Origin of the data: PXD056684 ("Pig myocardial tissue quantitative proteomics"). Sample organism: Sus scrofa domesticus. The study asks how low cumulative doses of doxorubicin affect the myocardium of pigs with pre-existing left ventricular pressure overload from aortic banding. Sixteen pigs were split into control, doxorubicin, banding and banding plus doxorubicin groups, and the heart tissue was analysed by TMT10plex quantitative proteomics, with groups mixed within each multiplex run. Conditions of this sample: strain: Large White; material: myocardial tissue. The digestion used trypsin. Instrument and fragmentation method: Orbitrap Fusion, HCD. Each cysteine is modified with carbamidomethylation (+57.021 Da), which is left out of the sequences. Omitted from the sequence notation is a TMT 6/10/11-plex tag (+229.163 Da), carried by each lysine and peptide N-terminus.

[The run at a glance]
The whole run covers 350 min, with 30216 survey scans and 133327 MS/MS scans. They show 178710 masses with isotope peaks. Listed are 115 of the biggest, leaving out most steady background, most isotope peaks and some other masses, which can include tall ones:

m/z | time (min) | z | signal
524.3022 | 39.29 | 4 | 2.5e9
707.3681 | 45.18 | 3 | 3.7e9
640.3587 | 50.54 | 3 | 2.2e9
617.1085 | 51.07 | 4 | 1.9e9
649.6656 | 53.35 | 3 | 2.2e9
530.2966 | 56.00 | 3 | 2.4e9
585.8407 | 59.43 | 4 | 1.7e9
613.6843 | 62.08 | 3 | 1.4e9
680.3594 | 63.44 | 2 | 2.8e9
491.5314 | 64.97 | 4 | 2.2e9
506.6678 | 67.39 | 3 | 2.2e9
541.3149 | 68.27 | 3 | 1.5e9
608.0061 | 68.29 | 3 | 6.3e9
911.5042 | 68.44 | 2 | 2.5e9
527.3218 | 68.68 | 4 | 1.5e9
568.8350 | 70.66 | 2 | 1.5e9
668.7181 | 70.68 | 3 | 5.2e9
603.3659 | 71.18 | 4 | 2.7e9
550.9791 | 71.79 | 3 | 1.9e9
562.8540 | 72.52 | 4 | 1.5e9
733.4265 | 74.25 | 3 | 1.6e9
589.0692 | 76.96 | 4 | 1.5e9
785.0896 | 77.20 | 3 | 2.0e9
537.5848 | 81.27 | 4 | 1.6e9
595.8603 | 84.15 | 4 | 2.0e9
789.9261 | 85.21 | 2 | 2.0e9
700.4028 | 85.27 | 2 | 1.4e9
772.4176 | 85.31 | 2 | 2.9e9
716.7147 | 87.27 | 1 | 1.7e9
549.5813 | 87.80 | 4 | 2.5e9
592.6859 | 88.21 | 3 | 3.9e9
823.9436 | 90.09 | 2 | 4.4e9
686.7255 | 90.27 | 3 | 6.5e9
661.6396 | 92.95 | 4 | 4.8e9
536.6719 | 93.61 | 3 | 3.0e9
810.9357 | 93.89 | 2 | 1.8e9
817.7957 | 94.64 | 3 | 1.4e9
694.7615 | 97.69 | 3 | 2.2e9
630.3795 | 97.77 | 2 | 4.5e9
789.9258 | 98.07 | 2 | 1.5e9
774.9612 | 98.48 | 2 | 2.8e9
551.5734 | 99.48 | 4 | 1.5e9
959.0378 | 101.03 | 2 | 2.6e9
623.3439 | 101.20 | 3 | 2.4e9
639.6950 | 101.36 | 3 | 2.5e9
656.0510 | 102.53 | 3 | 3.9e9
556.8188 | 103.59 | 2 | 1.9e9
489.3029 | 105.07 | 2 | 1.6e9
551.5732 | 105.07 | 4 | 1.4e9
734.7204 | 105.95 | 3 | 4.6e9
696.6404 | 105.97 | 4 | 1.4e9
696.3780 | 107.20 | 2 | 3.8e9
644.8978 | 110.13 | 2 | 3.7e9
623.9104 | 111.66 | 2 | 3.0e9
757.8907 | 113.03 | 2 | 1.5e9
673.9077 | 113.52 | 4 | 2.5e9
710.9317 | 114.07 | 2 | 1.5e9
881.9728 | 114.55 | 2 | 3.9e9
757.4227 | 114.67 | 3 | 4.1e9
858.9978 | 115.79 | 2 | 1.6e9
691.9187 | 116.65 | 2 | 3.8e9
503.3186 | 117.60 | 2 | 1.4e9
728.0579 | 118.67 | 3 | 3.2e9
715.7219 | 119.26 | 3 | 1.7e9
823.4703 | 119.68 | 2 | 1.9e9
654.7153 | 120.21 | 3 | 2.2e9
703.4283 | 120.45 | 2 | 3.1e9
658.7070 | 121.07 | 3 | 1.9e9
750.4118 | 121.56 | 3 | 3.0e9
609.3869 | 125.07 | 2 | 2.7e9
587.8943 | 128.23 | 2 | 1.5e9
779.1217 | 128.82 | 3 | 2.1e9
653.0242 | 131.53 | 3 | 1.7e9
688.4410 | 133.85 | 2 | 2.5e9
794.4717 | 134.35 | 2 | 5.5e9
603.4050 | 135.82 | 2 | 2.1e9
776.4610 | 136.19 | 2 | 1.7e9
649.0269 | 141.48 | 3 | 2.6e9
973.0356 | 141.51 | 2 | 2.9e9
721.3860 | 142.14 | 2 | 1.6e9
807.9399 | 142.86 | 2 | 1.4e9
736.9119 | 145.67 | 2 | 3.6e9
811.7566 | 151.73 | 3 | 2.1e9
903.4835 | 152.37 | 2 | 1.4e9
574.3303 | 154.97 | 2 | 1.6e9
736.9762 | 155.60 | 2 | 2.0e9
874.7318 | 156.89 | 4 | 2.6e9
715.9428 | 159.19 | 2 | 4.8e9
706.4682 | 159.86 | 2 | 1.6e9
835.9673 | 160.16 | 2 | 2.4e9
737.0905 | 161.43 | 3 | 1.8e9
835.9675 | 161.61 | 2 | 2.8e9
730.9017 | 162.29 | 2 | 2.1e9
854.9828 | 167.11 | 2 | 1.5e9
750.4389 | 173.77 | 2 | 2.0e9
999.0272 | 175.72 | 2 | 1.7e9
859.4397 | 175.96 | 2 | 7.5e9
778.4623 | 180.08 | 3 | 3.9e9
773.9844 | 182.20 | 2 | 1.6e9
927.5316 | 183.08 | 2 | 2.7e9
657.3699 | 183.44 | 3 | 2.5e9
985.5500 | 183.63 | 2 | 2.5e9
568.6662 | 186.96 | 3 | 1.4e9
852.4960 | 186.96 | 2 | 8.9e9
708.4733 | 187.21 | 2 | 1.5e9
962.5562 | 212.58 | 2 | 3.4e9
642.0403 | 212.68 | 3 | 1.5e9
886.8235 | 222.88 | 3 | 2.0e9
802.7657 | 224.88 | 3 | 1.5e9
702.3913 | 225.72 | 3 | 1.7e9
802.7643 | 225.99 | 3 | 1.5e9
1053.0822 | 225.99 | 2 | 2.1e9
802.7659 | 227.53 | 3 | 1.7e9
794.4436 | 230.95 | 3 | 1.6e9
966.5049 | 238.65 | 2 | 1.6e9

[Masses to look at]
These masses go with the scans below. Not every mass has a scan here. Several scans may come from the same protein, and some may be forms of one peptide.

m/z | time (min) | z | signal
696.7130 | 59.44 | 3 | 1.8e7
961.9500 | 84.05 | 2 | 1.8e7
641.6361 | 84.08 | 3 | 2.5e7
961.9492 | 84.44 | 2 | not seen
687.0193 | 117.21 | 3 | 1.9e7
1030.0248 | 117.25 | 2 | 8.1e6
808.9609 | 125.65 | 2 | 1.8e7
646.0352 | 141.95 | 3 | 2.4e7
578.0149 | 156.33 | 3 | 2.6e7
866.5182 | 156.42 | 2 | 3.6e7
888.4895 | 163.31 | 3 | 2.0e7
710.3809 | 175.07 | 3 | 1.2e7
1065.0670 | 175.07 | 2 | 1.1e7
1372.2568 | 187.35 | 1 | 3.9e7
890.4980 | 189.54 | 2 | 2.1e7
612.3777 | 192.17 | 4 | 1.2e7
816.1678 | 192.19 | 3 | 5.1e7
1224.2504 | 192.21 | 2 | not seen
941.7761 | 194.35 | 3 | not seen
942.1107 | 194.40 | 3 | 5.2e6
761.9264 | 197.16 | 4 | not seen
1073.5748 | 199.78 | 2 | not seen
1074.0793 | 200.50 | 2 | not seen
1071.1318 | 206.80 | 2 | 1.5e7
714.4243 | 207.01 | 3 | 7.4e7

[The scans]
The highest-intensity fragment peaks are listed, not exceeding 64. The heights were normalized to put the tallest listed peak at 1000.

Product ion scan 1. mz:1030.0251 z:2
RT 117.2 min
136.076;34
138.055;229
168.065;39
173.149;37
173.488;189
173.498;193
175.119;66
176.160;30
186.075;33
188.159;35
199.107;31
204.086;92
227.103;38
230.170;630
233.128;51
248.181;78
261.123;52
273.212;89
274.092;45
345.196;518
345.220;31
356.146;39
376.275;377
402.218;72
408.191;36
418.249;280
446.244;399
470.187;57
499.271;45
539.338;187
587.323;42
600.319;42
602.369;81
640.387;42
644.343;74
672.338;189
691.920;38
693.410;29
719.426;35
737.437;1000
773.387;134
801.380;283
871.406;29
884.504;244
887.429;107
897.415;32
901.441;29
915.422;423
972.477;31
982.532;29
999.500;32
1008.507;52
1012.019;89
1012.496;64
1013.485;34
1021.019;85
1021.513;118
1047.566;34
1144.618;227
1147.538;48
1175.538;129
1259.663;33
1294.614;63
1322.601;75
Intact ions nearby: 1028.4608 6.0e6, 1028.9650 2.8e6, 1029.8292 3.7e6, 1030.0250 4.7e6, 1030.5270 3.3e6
Peaks accounted for:
376.275	y_1 +K
539.338	y_2 +Y
640.387	y_3 +T
737.437	y_4 +P
884.504	y_5 +F
1047.566	y_6 +Y
1144.618	y_7 +P
345.196	b_1 +D
446.244	b_2 +T
672.338	b_4 +PE
801.380	b_5 +E
915.422	b_6 +N
1175.538	b_8 +PY
1322.601	b_9 +F
719.426	y_4-H2O
897.415	b_6-H2O
418.249	a_2
644.343	a_4
773.387	a_5
887.429	a_6
1147.538	a_8
1294.614	a_9
1021.019	precursor-H2O++
1021.513	precursor-NH3++
199.107	int TP
227.103	int PE
233.128	int PY-CO
261.123	int PY
356.146	int PEE
408.191	int PYF
470.187	int PEEN
136.076	immonium Y
230.170	intact tag
Top candidate: DTPEENPYFPTYK 0.99
Source protein: Sorbin and SH3 domain-containing protein 1 (A0A8D1PYX1)

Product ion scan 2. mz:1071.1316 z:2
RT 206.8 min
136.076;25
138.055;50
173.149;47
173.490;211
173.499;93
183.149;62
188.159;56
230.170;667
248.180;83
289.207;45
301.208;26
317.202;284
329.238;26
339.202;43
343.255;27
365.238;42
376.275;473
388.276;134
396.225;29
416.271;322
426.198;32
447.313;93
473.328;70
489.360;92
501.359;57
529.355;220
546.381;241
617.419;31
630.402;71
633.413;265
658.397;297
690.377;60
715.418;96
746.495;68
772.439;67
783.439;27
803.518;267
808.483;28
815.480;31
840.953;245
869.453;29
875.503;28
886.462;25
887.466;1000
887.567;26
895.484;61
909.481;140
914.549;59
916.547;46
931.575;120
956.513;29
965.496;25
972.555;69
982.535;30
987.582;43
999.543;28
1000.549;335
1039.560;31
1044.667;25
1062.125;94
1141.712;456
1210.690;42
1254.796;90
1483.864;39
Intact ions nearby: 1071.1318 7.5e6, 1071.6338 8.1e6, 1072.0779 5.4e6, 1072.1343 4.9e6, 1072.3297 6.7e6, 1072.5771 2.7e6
Peaks accounted for:
376.275	y_1 +K
489.360	y_2 +L
546.381	y_3 +G
633.413	y_4 +S
746.495	y_5 +L
803.518	y_6 +G
931.575	y_7 +Q
1044.667	y_8 +L
1141.712	y_9 +P
1254.796	y_10 +I
1483.864	y_13 +GGD
317.202	b_1 +S
416.271	b_2 +V
529.355	b_3 +L
658.397	b_4 +E
715.418	b_5 +G
772.439	b_6 +G
887.466	b_7 +D
1000.549	b_8 +I
1210.690	b_10 +PL
914.549	y_7-NH3
869.453	b_7-H2O
982.535	b_8-H2O
289.207	a_1
388.276	a_2
501.359	a_3
630.402	a_4
972.555	a_8
1062.125	precursor-H2O++
339.202	int PLQ
396.225	int PLQG
230.170	intact tag
Top candidate: SVLEGGDIPLQGLSGLK 0.99
Source protein: Sorbin and SH3 domain-containing protein 1 (A0A8D1PYX1)

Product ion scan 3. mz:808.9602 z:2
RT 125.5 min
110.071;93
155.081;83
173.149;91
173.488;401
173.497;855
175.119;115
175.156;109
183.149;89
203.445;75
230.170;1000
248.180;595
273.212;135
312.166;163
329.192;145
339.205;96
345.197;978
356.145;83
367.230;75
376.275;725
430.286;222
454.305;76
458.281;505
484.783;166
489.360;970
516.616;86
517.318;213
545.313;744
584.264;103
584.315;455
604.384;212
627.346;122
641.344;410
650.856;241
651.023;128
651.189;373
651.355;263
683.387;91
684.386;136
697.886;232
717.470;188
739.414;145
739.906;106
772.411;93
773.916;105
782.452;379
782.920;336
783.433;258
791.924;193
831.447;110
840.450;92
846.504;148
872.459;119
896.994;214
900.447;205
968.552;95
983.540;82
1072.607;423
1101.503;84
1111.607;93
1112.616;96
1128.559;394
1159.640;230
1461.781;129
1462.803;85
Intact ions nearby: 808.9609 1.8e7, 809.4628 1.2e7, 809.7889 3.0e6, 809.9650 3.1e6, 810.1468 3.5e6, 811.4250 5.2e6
Peaks accounted for:
376.275	y_1 +K
489.360	y_2 +L
604.384	y_3 +D
717.470	y_4 +I
846.504	y_5 +E
1072.607	y_7 +PE
1159.640	y_8 +S
345.197	b_1 +D
458.281	b_2 +I
545.313	b_3 +S
900.447	b_6 +PEE
1128.559	b_8 +ID
430.286	a_2
517.318	a_3
872.459	a_6
356.145	int PEE
230.170	intact tag
Top candidate: DISPEEIDLK 0.99
Source protein: Sorbin and SH3 domain-containing protein 1 (A0A8D1PYX1)

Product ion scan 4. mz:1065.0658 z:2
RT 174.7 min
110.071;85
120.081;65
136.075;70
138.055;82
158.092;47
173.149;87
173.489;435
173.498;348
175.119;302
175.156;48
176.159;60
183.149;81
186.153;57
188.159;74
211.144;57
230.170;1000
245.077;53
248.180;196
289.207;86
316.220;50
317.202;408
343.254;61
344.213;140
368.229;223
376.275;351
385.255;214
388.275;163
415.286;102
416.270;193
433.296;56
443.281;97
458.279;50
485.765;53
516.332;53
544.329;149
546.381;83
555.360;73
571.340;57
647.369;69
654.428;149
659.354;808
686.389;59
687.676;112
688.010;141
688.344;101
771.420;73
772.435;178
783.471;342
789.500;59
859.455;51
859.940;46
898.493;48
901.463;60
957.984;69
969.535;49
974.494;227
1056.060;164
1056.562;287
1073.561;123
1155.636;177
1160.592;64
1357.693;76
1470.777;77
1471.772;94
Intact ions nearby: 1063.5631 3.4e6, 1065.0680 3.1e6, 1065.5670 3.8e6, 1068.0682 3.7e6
Peaks accounted for:
175.119	y_1 +R
385.255	y_3 +PL
555.360	y_5 +GI
654.428	y_6 +V
783.471	y_7 +E
898.493	y_8 +D
969.535	y_9 +A
1056.562	y_10 +S
1155.636	y_11 +V
1357.693	y_13 +SD
1470.777	y_14 +L
317.202	b_1 +S
416.270	b_2 +V
544.329	b_3 +Q
659.354	b_4 +D
772.435	b_5 +L
974.494	b_7 +SD
1073.561	b_8 +V
1160.592	b_9 +S
158.092	y_1-NH3
368.229	y_3-NH3
289.207	a_1
388.275	a_2
516.332	a_3
1056.060	precursor-H2O++
183.149	int IP-CO
211.144	int IP
245.077	int DE
230.170	intact tag
1471.772	y_14 isotope
Top candidate: SVQDLSDVSADEVGIPLR 0.99
Source protein: Sorbin and SH3 domain-containing protein 1 (A0A8D1PYX1)

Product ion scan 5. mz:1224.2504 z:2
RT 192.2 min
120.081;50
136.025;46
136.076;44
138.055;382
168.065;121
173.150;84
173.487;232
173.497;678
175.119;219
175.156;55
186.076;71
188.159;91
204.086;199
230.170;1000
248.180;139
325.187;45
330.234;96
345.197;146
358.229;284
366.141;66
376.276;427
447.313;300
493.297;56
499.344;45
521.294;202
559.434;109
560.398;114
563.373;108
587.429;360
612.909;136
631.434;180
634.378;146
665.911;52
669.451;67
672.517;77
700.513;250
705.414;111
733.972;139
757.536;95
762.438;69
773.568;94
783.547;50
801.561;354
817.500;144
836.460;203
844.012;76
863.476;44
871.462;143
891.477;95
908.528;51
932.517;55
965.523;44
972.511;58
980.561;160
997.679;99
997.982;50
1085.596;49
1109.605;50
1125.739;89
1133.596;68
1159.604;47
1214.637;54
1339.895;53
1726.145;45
Peaks accounted for:
376.276	y_1 +K
447.313	y_2 +A
560.398	y_3 +I
631.434	y_4 +A
817.500	y_6 +GE
980.561	y_7 +Y
1109.605	y_8 +E
587.429	b_1 +K
700.513	b_2 +L
801.561	b_3 +T
997.679	b_5 +PV
1125.739	b_6 +Q
669.451	b_8++ +VL
733.972	b_9++ +E
844.012	b_11++ +YG
908.528	b_12++ +E
783.547	b_3-H2O
559.434	a_1
672.517	a_2
773.568	a_3
325.187	int PVQ
136.076	immonium Y
230.170	intact tag
Top candidate: KLTPVQVLEYGEAIAK isolated at M+1 0.99
Source protein: Sorbin and SH3 domain-containing protein 1 (A0A8D1PYX1)

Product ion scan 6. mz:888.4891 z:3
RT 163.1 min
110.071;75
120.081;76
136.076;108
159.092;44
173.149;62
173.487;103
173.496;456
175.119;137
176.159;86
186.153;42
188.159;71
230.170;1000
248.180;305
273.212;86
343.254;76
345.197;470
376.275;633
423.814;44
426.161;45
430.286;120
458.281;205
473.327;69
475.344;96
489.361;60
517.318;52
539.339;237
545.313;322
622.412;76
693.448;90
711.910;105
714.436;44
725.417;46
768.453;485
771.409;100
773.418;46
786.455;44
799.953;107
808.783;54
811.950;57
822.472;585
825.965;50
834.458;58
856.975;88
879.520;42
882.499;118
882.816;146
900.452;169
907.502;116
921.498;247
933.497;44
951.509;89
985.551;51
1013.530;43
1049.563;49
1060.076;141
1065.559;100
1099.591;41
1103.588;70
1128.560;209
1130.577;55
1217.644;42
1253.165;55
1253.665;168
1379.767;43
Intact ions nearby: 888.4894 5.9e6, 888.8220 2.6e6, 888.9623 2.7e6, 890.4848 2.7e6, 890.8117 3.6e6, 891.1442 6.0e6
Relative to scan 3, the neutral mass is about 1046.54 Da heavier. The peaks in common include that scan's b_1, b_2, b_3, b_6, b_8 and y_1.
Peaks accounted for:
376.275	y_1 +K
539.339	y_2 +Y
725.417	y_3 +W
822.472	y_4 +P
951.509	y_5 +E
1065.559	y_6 +N
711.910	y_7++ +K
768.453	y_8++ +L
825.965	y_9++ +D
882.499	y_10++ +I
1060.076	y_13++ +PEE
1103.588	y_14++ +S
345.197	b_1 +D
458.281	b_2 +I
545.313	b_3 +S
771.409	b_5 +PE
900.452	b_6 +E
1013.530	b_7 +I
1128.560	b_8 +D
799.953	b_10++ +LK
856.975	b_11++ +N
921.498	b_12++ +E
933.497	y_5-H2O
430.286	a_2
517.318	a_3
882.816	precursor-NH3+++
714.436	int LKNE
136.076	immonium Y
159.092	immonium W
230.170	intact tag
Top candidate: DISPEEIDLKNEPWYK 0.99
Source protein: Sorbin and SH3 domain-containing protein 1 (A0A8D1PYX1)

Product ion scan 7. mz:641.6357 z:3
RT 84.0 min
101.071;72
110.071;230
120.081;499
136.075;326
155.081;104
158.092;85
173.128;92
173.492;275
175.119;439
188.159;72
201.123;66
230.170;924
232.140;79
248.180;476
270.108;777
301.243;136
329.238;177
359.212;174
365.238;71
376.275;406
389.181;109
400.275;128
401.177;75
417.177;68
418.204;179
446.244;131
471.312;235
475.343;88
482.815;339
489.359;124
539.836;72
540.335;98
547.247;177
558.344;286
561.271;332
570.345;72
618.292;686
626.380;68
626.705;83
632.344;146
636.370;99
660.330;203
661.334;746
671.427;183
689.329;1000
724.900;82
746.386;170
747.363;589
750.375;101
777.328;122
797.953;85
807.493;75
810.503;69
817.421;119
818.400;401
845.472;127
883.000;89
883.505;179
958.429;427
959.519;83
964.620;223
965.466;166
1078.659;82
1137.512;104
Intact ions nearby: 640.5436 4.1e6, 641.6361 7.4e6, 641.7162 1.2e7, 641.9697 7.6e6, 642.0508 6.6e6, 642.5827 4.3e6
Peaks accounted for:
175.119	y_1 +R
418.204	y_3 +NE
547.247	y_4 +E
660.330	y_5 +L
747.363	y_6 +S
818.400	y_7 +A
965.466	y_8 +F
1137.512	y_10 +GD
359.212	b_1 +E
446.244	b_2 +S
561.271	b_3 +D
618.292	b_4 +G
689.329	b_5 +A
958.429	b_8 +PGD
158.092	y_1-NH3
401.177	y_3-NH3
661.334	a_5
270.108	int PGD
417.177	int PGDF
120.081	immonium F
230.170	intact tag
Top candidate: ESDGAPGDFASLENER 0.99
Source protein: Sorbin and SH3 domain-containing protein 1 (A0A8D1PYX1)

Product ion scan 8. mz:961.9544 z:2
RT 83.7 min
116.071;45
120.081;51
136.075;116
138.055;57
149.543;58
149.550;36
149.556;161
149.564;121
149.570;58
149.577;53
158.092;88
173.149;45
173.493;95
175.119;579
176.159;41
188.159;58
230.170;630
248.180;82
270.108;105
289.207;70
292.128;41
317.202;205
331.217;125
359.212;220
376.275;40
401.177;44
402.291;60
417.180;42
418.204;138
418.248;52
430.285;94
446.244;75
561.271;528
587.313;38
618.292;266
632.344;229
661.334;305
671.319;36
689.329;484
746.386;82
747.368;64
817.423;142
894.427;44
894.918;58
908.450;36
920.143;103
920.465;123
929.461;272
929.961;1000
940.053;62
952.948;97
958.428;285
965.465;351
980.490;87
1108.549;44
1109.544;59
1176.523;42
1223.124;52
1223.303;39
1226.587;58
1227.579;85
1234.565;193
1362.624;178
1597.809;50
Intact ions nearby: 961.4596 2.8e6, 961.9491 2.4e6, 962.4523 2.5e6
The same neutral mass as scan 7, at another charge and at about the same time. Recurring here: that scan's b_3, b_4, b_5, b_8, y_1, y_3, y_6 and y_8.
Peaks accounted for:
175.119	y_1 +R
418.204	y_3 +NE
747.368	y_6 +SLE
965.465	y_8 +FA
1234.565	y_11 +PGD
1362.624	y_13 +GA
359.212	b_1 +E
446.244	b_2 +S
561.271	b_3 +D
618.292	b_4 +G
689.329	b_5 +A
958.428	b_8 +PGD
158.092	y_1-NH3
401.177	y_3-NH3
671.319	b_5-H2O
331.217	a_1
418.248	a_2
661.334	a_5
952.948	precursor-H2O++
270.108	int PGD
120.081	immonium F
230.170	intact tag
Top candidate: ESDGAPGDFASLENER 0.99
Source protein: Sorbin and SH3 domain-containing protein 1 (A0A8D1PYX1)

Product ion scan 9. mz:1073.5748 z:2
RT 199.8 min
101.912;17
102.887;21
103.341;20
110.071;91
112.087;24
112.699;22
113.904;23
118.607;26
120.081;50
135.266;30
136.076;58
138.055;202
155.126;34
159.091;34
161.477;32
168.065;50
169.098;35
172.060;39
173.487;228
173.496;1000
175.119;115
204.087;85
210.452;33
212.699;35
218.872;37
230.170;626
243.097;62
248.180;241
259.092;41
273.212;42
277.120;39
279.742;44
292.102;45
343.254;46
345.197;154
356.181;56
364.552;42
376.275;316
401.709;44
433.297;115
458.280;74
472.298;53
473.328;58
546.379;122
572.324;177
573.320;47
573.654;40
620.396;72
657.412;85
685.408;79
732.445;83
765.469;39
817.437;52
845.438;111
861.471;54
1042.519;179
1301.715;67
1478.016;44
Peaks accounted for:
376.275	y_1 +K
433.297	y_2 +G
546.379	y_3 +L
732.445	y_5 +AD
1301.715	y_10
345.197	b_1 +D
458.280	b_2 +L
572.324	b_3 +N
685.408	b_4 +L
845.438	b_5 +C
657.412	a_4
817.437	a_5
230.170	intact tag
Top candidate: DLNLCPTELEADLGK 0.99
Source protein: Sorbin and SH3 domain-containing protein 1 (A0A8D1PYX1)

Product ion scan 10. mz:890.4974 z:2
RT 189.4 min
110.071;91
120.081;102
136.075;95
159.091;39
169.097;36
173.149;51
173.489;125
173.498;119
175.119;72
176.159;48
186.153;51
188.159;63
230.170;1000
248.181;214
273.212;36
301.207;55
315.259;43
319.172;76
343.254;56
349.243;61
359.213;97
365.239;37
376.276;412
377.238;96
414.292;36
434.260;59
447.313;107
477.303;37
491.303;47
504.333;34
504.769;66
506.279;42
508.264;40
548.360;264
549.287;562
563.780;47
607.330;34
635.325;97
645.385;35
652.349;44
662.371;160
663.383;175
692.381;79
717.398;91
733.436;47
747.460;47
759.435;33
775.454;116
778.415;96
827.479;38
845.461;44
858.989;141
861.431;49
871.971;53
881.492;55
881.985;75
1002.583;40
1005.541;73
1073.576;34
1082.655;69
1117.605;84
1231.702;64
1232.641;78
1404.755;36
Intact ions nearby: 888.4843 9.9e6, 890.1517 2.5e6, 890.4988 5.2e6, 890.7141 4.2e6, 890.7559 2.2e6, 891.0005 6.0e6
Peaks accounted for:
376.276	y_1 +K
447.313	y_2 +A
548.360	y_3 +T
663.383	y_4 +D
778.415	y_5 +D
1005.541	y_7 +NI
1231.702	y_9 +LL
377.238	b_1 +F
434.260	b_2 +G
549.287	b_3 +D
662.371	b_4 +L
775.454	b_5 +L
1002.583	b_7 +NI
1117.605	b_8 +D
1232.641	b_9 +D
349.243	a_1
747.460	a_5
881.492	precursor-H2O++
881.985	precursor-NH3++
120.081	immonium F
230.170	intact tag
Top candidate: FGDLLNIDDTAK 0.99
Source protein: Sorbin and SH3 domain-containing protein 1 (A0A8D1PYX1)

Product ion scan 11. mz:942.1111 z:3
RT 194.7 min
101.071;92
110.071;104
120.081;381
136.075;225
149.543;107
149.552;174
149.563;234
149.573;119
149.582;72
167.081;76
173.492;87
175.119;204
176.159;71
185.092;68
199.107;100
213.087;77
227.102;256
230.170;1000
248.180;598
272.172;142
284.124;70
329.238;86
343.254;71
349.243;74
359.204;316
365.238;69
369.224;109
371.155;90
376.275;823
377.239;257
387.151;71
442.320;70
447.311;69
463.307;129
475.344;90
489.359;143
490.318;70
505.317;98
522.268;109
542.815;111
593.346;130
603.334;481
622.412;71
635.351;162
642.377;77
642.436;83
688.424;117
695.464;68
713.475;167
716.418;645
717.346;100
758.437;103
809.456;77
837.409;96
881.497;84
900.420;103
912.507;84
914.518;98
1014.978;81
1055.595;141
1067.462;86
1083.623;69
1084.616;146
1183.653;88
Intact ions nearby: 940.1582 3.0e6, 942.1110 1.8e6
Peaks accounted for:
175.119	y_1 +R
272.172	y_2 +P
359.204	y_3 +S
522.268	y_4 +Y
635.351	y_5 +L
837.409	y_7 +SD
1067.462	y_9 +DD
377.239	b_1 +F
603.334	b_3 +PE
716.418	b_4 +L
1055.595	b_7 +PEI
1183.653	b_8 +Q
349.243	a_1
688.424	a_4
101.071	immonium Q
120.081	immonium F
136.075	immonium Y
230.170	intact tag
Top candidate: FPELPEIQQNSEDDDSDLYSPR isolated at M+1 0.98
Source protein: Sorbin and SH3 domain-containing protein 1 (A0A8D1PYX1)

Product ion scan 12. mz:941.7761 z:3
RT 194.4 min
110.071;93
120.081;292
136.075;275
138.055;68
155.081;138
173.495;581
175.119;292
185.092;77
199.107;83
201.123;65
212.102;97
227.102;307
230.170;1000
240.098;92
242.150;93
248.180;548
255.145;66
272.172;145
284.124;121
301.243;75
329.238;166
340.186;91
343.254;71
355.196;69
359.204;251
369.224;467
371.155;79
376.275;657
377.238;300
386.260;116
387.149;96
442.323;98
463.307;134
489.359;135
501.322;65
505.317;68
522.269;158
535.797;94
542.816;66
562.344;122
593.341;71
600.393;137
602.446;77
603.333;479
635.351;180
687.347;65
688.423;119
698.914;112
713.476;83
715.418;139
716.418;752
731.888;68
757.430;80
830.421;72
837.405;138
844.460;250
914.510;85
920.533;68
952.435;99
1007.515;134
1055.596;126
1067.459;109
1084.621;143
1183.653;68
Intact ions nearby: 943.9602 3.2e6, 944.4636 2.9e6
Peaks accounted for:
175.119	y_1 +R
272.172	y_2 +P
359.204	y_3 +S
522.269	y_4 +Y
635.351	y_5 +L
837.405	y_7 +SD
952.435	y_8 +D
1067.459	y_9 +D
377.238	b_1 +F
603.333	b_3 +PE
716.418	b_4 +L
1055.596	b_7 +PEI
1183.653	b_8 +Q
255.145	y_2-NH3
688.423	a_4
340.186	int PEL
120.081	immonium F
136.075	immonium Y
230.170	intact tag
Top candidate: FPELPEIQQNSEDDDSDLYSPR 0.99
Source protein: Sorbin and SH3 domain-containing protein 1 (A0A8D1PYX1)

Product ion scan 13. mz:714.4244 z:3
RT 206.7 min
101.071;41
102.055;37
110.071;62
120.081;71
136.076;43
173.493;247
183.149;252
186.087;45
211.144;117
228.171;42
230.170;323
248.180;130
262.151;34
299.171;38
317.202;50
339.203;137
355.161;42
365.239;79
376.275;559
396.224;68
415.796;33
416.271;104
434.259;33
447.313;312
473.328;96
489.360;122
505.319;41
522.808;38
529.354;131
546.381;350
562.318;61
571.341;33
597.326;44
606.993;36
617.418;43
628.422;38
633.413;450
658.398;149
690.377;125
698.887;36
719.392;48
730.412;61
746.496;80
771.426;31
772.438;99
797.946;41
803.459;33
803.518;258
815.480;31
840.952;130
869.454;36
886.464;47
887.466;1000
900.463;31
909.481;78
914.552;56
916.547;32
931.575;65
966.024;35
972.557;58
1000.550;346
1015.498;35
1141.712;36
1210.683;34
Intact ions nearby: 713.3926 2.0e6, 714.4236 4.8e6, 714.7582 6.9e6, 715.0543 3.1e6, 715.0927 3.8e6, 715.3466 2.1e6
The same neutral mass as scan 2, in a different charge state and at about the same time. The peaks in common include scan 2's y_1, y_2, y_3, y_4, y_5, y_6, y_7 and y_9.
Peaks accounted for:
376.275	y_1 +K
489.360	y_2 +L
546.381	y_3 +G
633.413	y_4 +S
746.496	y_5 +L
803.518	y_6 +G
931.575	y_7 +Q
1141.712	y_9 +PL
317.202	b_1 +S
416.271	b_2 +V
529.354	b_3 +L
658.398	b_4 +E
772.438	b_6 +GG
887.466	b_7 +D
1000.550	b_8 +I
1210.683	b_10 +PL
365.239	y_5-NH3++
914.552	y_7-NH3
797.946	y_14-H2O++
869.454	b_7-H2O
972.557	a_8
183.149	int IP-CO
186.087	int QG
211.144	int IP
299.171	int LQG
339.203	int PLQ
396.224	int PLQG
101.071	immonium Q
102.055	immonium E
230.170	intact tag
Top candidate: SVLEGGDIPLQGLSGLK 0.99
Source protein: Sorbin and SH3 domain-containing protein 1 (A0A8D1PYX1)

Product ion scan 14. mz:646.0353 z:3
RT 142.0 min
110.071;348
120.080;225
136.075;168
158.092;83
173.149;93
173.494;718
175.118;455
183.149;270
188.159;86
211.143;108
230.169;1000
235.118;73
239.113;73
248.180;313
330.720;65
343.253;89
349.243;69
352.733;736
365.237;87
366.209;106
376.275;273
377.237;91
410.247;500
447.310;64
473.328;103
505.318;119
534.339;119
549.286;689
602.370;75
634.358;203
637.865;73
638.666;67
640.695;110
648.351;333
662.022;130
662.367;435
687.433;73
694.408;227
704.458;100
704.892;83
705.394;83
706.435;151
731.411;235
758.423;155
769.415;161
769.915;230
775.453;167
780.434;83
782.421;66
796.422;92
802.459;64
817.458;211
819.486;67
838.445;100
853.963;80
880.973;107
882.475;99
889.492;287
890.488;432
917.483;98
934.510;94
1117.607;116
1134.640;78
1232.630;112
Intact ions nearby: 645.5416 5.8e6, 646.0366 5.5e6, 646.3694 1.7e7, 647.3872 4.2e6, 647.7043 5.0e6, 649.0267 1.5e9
Relative to scan 10, the neutral mass is about 156.10 Da heavier. The peaks in common include scan 10's b_1, b_3, b_4, b_5, b_8 and b_9. Shifted by that mass: scan 10's y_3 to 704.458 (y_4 here), y_4 to 819.486 (y_5 here), y_5 to 934.510 (y_6 here).
Peaks accounted for:
175.118	y_1 +R
704.458	y_4 +TAK
352.733	y_4++
819.486	y_5 +D
410.247	y_5++
934.510	y_6 +D
637.865	y_9++ +LNI
694.408	y_10++ +L
780.434	y_12++ +GD
377.237	b_1 +F
549.286	b_3 +GD
662.367	b_4 +L
775.453	b_5 +L
889.492	b_6 +N
1117.607	b_8 +ID
1232.630	b_9 +D
158.092	y_1-NH3
687.433	y_4-NH3
802.459	y_5-NH3
917.483	y_6-NH3
349.243	a_1
120.080	immonium F
230.169	intact tag
Top candidate: FGDLLNIDDTAKR 0.99
Source protein: Sorbin and SH3 domain-containing protein 1 (A0A8D1PYX1)

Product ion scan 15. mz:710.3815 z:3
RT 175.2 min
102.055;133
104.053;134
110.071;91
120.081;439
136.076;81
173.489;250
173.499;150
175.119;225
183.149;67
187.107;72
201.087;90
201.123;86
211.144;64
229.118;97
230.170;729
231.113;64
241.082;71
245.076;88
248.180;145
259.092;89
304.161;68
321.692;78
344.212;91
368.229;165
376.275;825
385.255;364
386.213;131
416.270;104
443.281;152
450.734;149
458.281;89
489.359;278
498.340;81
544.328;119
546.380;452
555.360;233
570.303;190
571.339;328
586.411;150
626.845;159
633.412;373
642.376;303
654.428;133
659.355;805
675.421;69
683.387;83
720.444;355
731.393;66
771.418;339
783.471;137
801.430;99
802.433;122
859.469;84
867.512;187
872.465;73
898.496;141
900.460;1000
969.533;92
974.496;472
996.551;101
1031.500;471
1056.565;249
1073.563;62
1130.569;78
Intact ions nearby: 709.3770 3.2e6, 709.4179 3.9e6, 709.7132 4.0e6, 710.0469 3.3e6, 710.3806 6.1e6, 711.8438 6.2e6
The same neutral mass as scan 4, in a different charge state and at about the same time. The peaks in common include that scan's y_1, y_3, y_5, y_6, y_7, y_8, y_9 and y_10.
Peaks accounted for:
175.119	y_1 +R
385.255	y_3 +PL
498.340	y_4 +I
555.360	y_5 +G
654.428	y_6 +V
783.471	y_7 +E
898.496	y_8 +D
969.533	y_9 +A
1056.565	y_10 +S
416.270	b_2 +SV
544.328	b_3 +Q
659.355	b_4 +D
859.469	b_6 +LS
974.496	b_7 +D
1073.563	b_8 +V
368.229	y_3-NH3
102.055	immonium E
230.170	intact tag
Top candidate: SVQDLSDVSADEVGIPLR 0.99
Source protein: Sorbin and SH3 domain-containing protein 1 (A0A8D1PYX1)
Looks chimeric with: NVQAEEMVEFSSGLK, charge 3, m/z 709.38; its peaks: y_1 376.275, b_2 443.281, y_2 489.359, y_3 546.380, b_3 571.339, y_4 633.412, b_4 642.376, y_5 720.444, b_5 771.418, y_6 867.512, b_6 900.460, y_7 996.551, b_7 1031.500, b_8 1130.569

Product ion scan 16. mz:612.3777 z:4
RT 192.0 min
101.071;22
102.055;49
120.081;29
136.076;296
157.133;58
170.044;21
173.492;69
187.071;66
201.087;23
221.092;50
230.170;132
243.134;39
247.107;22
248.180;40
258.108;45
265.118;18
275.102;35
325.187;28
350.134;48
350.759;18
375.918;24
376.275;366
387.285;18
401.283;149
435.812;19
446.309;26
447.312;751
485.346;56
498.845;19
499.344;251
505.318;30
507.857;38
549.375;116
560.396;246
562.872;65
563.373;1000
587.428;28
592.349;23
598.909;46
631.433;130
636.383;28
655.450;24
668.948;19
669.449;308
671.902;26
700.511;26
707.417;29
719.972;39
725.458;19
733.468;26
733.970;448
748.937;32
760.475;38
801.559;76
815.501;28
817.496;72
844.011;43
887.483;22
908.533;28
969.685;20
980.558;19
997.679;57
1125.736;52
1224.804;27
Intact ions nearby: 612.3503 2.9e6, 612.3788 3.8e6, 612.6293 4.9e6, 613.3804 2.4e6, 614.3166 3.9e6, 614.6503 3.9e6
Peaks accounted for:
376.275	y_1 +K
447.312	y_2 +A
560.396	y_3 +I
631.433	y_4 +A
760.475	y_5 +E
817.496	y_6 +G
980.558	y_7 +Y
587.428	b_1 +K
700.511	b_2 +L
350.759	b_2++
801.559	b_3 +T
401.283	b_3++
997.679	b_5 +PV
499.344	b_5++
1125.736	b_6 +Q
563.373	b_6++
1224.804	b_7 +V
669.449	b_8++ +L
733.970	b_9++ +E
815.501	b_10++ +Y
844.011	b_11++ +G
908.533	b_12++ +E
725.458	b_9-NH3++
969.685	a_5
187.071	int GE
201.087	int EA
221.092	int YG
243.134	int LE
258.108	int GEA
325.187	int PVQ
350.134	int EYG
101.071	immonium Q
102.055	immonium E
136.076	immonium Y
230.170	intact tag
Top candidate: KLTPVQVLEYGEAIAK 0.99
Source protein: Sorbin and SH3 domain-containing protein 1 (A0A8D1PYX1)

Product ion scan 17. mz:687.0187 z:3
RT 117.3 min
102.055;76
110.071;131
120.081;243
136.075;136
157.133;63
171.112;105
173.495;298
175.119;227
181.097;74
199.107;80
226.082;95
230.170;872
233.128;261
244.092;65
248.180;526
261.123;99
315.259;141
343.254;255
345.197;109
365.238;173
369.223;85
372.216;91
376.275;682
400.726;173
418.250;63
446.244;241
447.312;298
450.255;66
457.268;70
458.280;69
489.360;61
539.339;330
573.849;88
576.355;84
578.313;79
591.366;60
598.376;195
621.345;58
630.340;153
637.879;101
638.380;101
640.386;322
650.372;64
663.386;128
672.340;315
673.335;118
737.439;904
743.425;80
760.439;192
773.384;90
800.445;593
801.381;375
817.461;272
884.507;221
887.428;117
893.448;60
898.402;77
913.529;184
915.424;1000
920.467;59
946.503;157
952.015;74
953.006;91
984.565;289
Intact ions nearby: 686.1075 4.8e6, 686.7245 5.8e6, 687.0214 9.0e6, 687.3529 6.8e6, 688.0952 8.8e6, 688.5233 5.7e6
Same neutral mass as scan 1, at another charge and at about the same time. Shared peaks include that scan's b_4, b_5, b_6, y_1, y_2, y_3, y_4 and y_5.
Peaks accounted for:
376.275	y_1 +K
539.339	y_2 +Y
640.386	y_3 +T
737.439	y_4 +P
369.223	y_4++
884.507	y_5 +F
345.197	b_1 +D
446.244	b_2 +T
672.340	b_4 +PE
801.381	b_5 +E
915.424	b_6 +N
898.402	b_6-NH3
418.250	a_2
773.384	a_5
887.428	a_6
102.055	immonium E
120.081	immonium F
136.075	immonium Y
230.170	intact tag
Top candidate: DTPEENPYFPTYK 0.99
Source protein: Sorbin and SH3 domain-containing protein 1 (A0A8D1PYX1)

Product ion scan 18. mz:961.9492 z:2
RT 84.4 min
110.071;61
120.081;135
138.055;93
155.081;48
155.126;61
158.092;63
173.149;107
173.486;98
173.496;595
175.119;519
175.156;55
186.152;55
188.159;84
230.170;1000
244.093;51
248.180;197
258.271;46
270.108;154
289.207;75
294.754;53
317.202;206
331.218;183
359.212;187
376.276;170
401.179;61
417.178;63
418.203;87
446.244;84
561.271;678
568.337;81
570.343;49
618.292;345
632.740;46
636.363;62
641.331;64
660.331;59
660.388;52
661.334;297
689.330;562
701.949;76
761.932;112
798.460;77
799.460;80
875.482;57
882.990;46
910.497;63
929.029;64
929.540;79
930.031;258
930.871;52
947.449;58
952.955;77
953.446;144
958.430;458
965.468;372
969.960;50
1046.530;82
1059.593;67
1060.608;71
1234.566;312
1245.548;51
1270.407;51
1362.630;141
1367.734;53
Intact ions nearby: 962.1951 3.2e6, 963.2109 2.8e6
The same neutral mass as scan 7, in a different charge state and at about the same time. Shared peaks include scan 7's b_3, b_4, b_5, b_8, y_1, y_3, y_5 and y_8.
Peaks accounted for:
175.119	y_1 +R
418.203	y_3 +NE
660.331	y_5 +LE
965.468	y_8 +FAS
1234.566	y_11 +PGD
1362.630	y_13 +GA
359.212	b_1 +E
446.244	b_2 +S
561.271	b_3 +D
618.292	b_4 +G
689.330	b_5 +A
958.430	b_8 +PGD
158.092	y_1-NH3
401.179	y_3-NH3
947.449	y_8-H2O
1245.548	b_11-H2O
331.218	a_1
661.334	a_5
155.081	int PG
244.093	int EN
270.108	int PGD
417.178	int PGDF
120.081	immonium F
230.170	intact tag
Top candidate: ESDGAPGDFASLENER 0.99
Source protein: Sorbin and SH3 domain-containing protein 1 (A0A8D1PYX1)

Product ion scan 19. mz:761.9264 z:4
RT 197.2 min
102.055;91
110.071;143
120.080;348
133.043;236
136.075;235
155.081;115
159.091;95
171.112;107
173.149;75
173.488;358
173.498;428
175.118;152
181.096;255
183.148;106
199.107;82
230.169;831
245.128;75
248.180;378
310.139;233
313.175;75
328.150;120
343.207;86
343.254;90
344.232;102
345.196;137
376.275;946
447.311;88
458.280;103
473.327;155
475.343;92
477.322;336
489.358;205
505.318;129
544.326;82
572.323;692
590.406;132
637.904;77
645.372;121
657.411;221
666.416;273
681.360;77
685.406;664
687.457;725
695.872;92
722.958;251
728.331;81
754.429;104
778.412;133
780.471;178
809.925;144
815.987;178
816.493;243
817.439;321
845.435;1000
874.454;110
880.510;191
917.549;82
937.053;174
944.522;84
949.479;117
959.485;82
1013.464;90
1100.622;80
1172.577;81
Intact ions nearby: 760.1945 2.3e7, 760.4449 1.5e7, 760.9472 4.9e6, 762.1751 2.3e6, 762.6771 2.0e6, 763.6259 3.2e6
Against scan 9, the neutral mass is about 898.54 Da heavier. Recurring here: that scan's b_1, b_2, b_3, b_4, b_5 and y_1.
Peaks accounted for:
376.275	y_1 +K
477.322	y_2 +T
590.406	y_3 +L
687.457	y_4 +P
344.232	y_4++
816.493	y_5 +E
917.549	y_6 +T
637.904	y_7++ +K
666.416	y_8++ +G
722.958	y_9++ +L
780.471	y_10++ +D
815.987	y_11++ +A
544.326	y_11+++
880.510	y_12++ +E
937.053	y_13++ +L
1100.622	y_16++ +PTE
345.196	b_1 +D
458.280	b_2 +L
572.323	b_3 +N
685.406	b_4 +L
845.435	b_5 +C
1172.577	b_8 +PTE
657.411	y_8-H2O++
817.439	a_5
171.112	int LG
181.096	int PT-H2O
199.107	int PT
310.139	int PTE-H2O
328.150	int PTE
645.372	int GKTE
102.055	immonium E
133.043	immonium C(cam)
230.169	intact tag
Top candidate: DLNLCPTELEADLGKTEPLTK 0.99
Source protein: Sorbin and SH3 domain-containing protein 1 (A0A8D1PYX1)

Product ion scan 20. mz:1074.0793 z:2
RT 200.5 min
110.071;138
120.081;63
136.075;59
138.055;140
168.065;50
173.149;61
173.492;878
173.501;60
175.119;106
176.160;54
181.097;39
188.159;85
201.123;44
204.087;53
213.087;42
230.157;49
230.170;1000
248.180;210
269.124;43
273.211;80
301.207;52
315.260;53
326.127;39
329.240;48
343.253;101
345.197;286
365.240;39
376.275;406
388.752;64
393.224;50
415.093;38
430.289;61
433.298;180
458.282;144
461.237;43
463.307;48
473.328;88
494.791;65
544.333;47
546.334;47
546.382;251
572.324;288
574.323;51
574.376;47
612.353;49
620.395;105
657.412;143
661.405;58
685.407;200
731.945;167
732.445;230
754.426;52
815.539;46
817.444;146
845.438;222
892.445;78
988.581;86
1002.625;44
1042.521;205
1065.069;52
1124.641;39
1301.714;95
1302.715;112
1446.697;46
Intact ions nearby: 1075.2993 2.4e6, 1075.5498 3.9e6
Peaks accounted for:
376.275	y_1 +K
433.298	y_2 +G
546.382	y_3 +L
661.405	y_4 +D
732.445	y_5 +A
1301.714	y_10
345.197	b_1 +D
458.282	b_2 +L
572.324	b_3 +N
685.407	b_4 +L
845.438	b_5 +C
430.289	a_2
544.333	a_3
657.412	a_4
817.444	a_5
1065.069	precursor-NH3++
230.170	intact tag
1302.715	y_10 isotope
Top candidate: DLNLCPTELEADLGK isolated at M+1 0.99
Source protein: Sorbin and SH3 domain-containing protein 1 (A0A8D1PYX1)

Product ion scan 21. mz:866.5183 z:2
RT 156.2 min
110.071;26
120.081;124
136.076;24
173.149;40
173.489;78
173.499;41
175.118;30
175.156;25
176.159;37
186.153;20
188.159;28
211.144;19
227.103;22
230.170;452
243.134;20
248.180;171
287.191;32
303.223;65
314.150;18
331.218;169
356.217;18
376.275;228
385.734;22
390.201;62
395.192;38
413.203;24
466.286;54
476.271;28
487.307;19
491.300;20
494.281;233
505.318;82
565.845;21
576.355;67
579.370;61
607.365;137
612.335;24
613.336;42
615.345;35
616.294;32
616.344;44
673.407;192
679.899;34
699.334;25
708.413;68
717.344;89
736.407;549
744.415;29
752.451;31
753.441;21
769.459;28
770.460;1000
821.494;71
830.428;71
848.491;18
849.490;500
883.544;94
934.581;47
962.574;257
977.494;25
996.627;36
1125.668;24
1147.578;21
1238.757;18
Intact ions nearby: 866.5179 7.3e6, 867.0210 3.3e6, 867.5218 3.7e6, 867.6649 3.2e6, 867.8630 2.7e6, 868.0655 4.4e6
Peaks accounted for:
376.275	y_1 +K
505.318	y_2 +E
576.355	y_3 +A
673.407	y_4 +P
770.460	y_5 +P
385.734	y_5++
883.544	y_6 +L
996.627	y_7 +L
1125.668	y_8 +E
1238.757	y_9 +I
331.218	b_1 +T
494.281	b_2 +Y
607.365	b_3 +I
736.407	b_4 +E
849.490	b_5 +L
962.574	b_6 +L
487.307	y_2-H2O
752.451	y_5-H2O
476.271	b_2-H2O
303.223	a_1
466.286	a_2
579.370	a_3
708.413	a_4
821.494	a_5
934.581	a_6
211.144	int LP
243.134	int IE
356.217	int IEL
395.192	int PPAE
136.076	immonium Y
230.170	intact tag
Top candidate: TYIELLPPAEK 0.99
Source protein: Sorbin and SH3 domain-containing protein 1 (A0A8D1PYX1)

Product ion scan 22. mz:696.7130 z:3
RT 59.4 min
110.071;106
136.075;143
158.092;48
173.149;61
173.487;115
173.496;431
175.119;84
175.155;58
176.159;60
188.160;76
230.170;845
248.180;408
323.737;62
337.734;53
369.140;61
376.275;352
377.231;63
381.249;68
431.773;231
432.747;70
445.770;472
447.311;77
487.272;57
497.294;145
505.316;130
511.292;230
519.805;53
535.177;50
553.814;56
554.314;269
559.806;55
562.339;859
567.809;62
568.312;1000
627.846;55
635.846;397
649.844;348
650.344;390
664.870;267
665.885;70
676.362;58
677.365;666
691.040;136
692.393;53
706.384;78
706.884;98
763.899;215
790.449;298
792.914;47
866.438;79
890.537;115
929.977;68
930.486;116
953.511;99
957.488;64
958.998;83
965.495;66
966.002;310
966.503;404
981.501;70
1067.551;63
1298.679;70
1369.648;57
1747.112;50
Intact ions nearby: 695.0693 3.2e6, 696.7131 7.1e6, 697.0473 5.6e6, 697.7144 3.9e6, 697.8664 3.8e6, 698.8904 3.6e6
Peaks accounted for:
376.275	y_1 +K
505.316	y_2 +E
562.339	y_3 +G
677.365	y_4 +D
790.449	y_5 +I
953.511	y_6 +Y
1067.551	y_7 +N
337.734	b_2++ +SK
381.249	b_3++ +S
890.537	b_4 +E
445.770	b_4++
511.292	b_5++ +M
568.312	b_6++ +N
1298.679	b_7 +Y
649.844	b_7++
706.384	b_8++ +I
763.899	b_9++ +D
691.040	precursor-NH3+++
136.075	immonium Y
230.170	intact tag
650.344	b_7++ isotope
706.884	b_8++ isotope
Top candidate: SKSEMNYIDGEK 0.99
Source protein: Sorbin and SH3 domain-containing protein 1 (A0A8D1PYX1)

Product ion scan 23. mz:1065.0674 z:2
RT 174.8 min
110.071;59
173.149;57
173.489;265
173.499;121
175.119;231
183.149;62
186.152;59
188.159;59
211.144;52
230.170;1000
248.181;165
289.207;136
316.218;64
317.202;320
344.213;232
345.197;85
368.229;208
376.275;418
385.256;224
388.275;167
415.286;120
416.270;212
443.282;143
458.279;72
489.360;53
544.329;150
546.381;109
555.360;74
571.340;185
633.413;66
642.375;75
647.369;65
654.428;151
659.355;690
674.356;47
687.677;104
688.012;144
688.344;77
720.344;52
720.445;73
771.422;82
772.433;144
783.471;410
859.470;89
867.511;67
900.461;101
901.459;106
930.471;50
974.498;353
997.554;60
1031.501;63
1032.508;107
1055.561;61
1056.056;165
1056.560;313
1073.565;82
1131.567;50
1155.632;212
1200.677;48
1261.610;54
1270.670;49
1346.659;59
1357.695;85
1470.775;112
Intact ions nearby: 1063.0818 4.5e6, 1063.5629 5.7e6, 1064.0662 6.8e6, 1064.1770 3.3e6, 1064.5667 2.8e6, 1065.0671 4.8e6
The same neutral mass as scan 15, in a different charge state and at about the same time. Recurring here: scan 15's b_7, b_8, y_1, y_3, y_5, y_6, y_7 and y_10.
Peaks accounted for:
175.119	y_1 +R
385.256	y_3 +PL
555.360	y_5 +GI
654.428	y_6 +V
783.471	y_7 +E
1056.560	y_10 +SAD
1155.632	y_11 +V
1270.670	y_12 +D
1357.695	y_13 +S
1470.775	y_14 +L
317.202	b_1 +S
416.270	b_2 +V
544.329	b_3 +Q
659.355	b_4 +D
772.433	b_5 +L
859.470	b_6 +S
974.498	b_7 +D
1073.565	b_8 +V
1346.659	b_11 +SAD
368.229	y_3-NH3
1055.561	b_8-H2O
289.207	a_1
388.275	a_2
1056.056	precursor-H2O++
183.149	int IP-CO
211.144	int IP
230.170	intact tag
Top candidate: SVQDLSDVSADEVGIPLR 0.99
Source protein: Sorbin and SH3 domain-containing protein 1 (A0A8D1PYX1)
Looks chimeric with: NVQAEEMVEFSSGLK, charge 2, m/z 1063.56; its peaks: y_1 376.275, b_2 443.282, y_2 489.360, y_3 546.381, b_3 571.340, y_4 633.413, b_4 642.375, y_5 720.445, b_5 771.422, y_6 867.511, b_6 900.461, b_7 1031.501

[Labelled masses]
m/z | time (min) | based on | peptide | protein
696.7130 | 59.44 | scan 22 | SKSEMNYIDGEK | Sorbin and SH3 domain-containing protein 1 (A0A8D1PYX1)
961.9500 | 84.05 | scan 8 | ESDGAPGDFASLENER | Sorbin and SH3 domain-containing protein 1 (A0A8D1PYX1)
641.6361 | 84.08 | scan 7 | ESDGAPGDFASLENER | Sorbin and SH3 domain-containing protein 1 (A0A8D1PYX1)
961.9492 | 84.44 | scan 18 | ESDGAPGDFASLENER | Sorbin and SH3 domain-containing protein 1 (A0A8D1PYX1)
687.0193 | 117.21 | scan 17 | DTPEENPYFPTYK | Sorbin and SH3 domain-containing protein 1 (A0A8D1PYX1)
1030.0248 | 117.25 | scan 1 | DTPEENPYFPTYK | Sorbin and SH3 domain-containing protein 1 (A0A8D1PYX1)
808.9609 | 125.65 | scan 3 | DISPEEIDLK | Sorbin and SH3 domain-containing protein 1 (A0A8D1PYX1)
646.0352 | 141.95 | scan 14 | FGDLLNIDDTAKR | Sorbin and SH3 domain-containing protein 1 (A0A8D1PYX1)
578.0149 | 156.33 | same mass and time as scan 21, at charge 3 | TYIELLPPAEK | Sorbin and SH3 domain-containing protein 1 (A0A8D1PYX1)
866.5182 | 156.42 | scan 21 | TYIELLPPAEK | Sorbin and SH3 domain-containing protein 1 (A0A8D1PYX1)
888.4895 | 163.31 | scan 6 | DISPEEIDLKNEPWYK | Sorbin and SH3 domain-containing protein 1 (A0A8D1PYX1)
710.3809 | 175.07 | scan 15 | SVQDLSDVSADEVGIPLR | Sorbin and SH3 domain-containing protein 1 (A0A8D1PYX1)
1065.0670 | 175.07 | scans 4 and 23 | SVQDLSDVSADEVGIPLR | Sorbin and SH3 domain-containing protein 1 (A0A8D1PYX1)
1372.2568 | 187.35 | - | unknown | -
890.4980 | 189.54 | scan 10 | FGDLLNIDDTAK | Sorbin and SH3 domain-containing protein 1 (A0A8D1PYX1)
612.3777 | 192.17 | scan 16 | KLTPVQVLEYGEAIAK | Sorbin and SH3 domain-containing protein 1 (A0A8D1PYX1)
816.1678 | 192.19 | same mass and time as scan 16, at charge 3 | KLTPVQVLEYGEAIAK | Sorbin and SH3 domain-containing protein 1 (A0A8D1PYX1)
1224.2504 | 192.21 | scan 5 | KLTPVQVLEYGEAIAK isolated at M+1 | Sorbin and SH3 domain-containing protein 1 (A0A8D1PYX1)
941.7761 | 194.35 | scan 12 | FPELPEIQQNSEDDDSDLYSPR | Sorbin and SH3 domain-containing protein 1 (A0A8D1PYX1)
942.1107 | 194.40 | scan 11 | FPELPEIQQNSEDDDSDLYSPR isolated at M+1 | Sorbin and SH3 domain-containing protein 1 (A0A8D1PYX1)
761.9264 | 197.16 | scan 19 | DLNLCPTELEADLGKTEPLTK | Sorbin and SH3 domain-containing protein 1 (A0A8D1PYX1)
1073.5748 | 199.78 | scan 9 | DLNLCPTELEADLGK | Sorbin and SH3 domain-containing protein 1 (A0A8D1PYX1)
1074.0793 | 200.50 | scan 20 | DLNLCPTELEADLGK isolated at M+1 | Sorbin and SH3 domain-containing protein 1 (A0A8D1PYX1)
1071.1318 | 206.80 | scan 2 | SVLEGGDIPLQGLSGLK | Sorbin and SH3 domain-containing protein 1 (A0A8D1PYX1)
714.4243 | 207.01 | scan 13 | SVLEGGDIPLQGLSGLK | Sorbin and SH3 domain-containing protein 1 (A0A8D1PYX1)

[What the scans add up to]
- Scans 1, 2, 3, 4, 5, 6, 7, 8, 9, 10, 11, 12, 13, 14, 15, 16, 17, 18, 19, 20, 21, 22 and 23: 14 peptides of Sorbin and SH3 domain-containing protein 1 (A0A8D1PYX1). These scans cover residues 238-255, 277-311, 327-338, 402-417, 455-475, 512-527, 532-548, 625-637, 693-703 and 708-723 of its 1200 residues.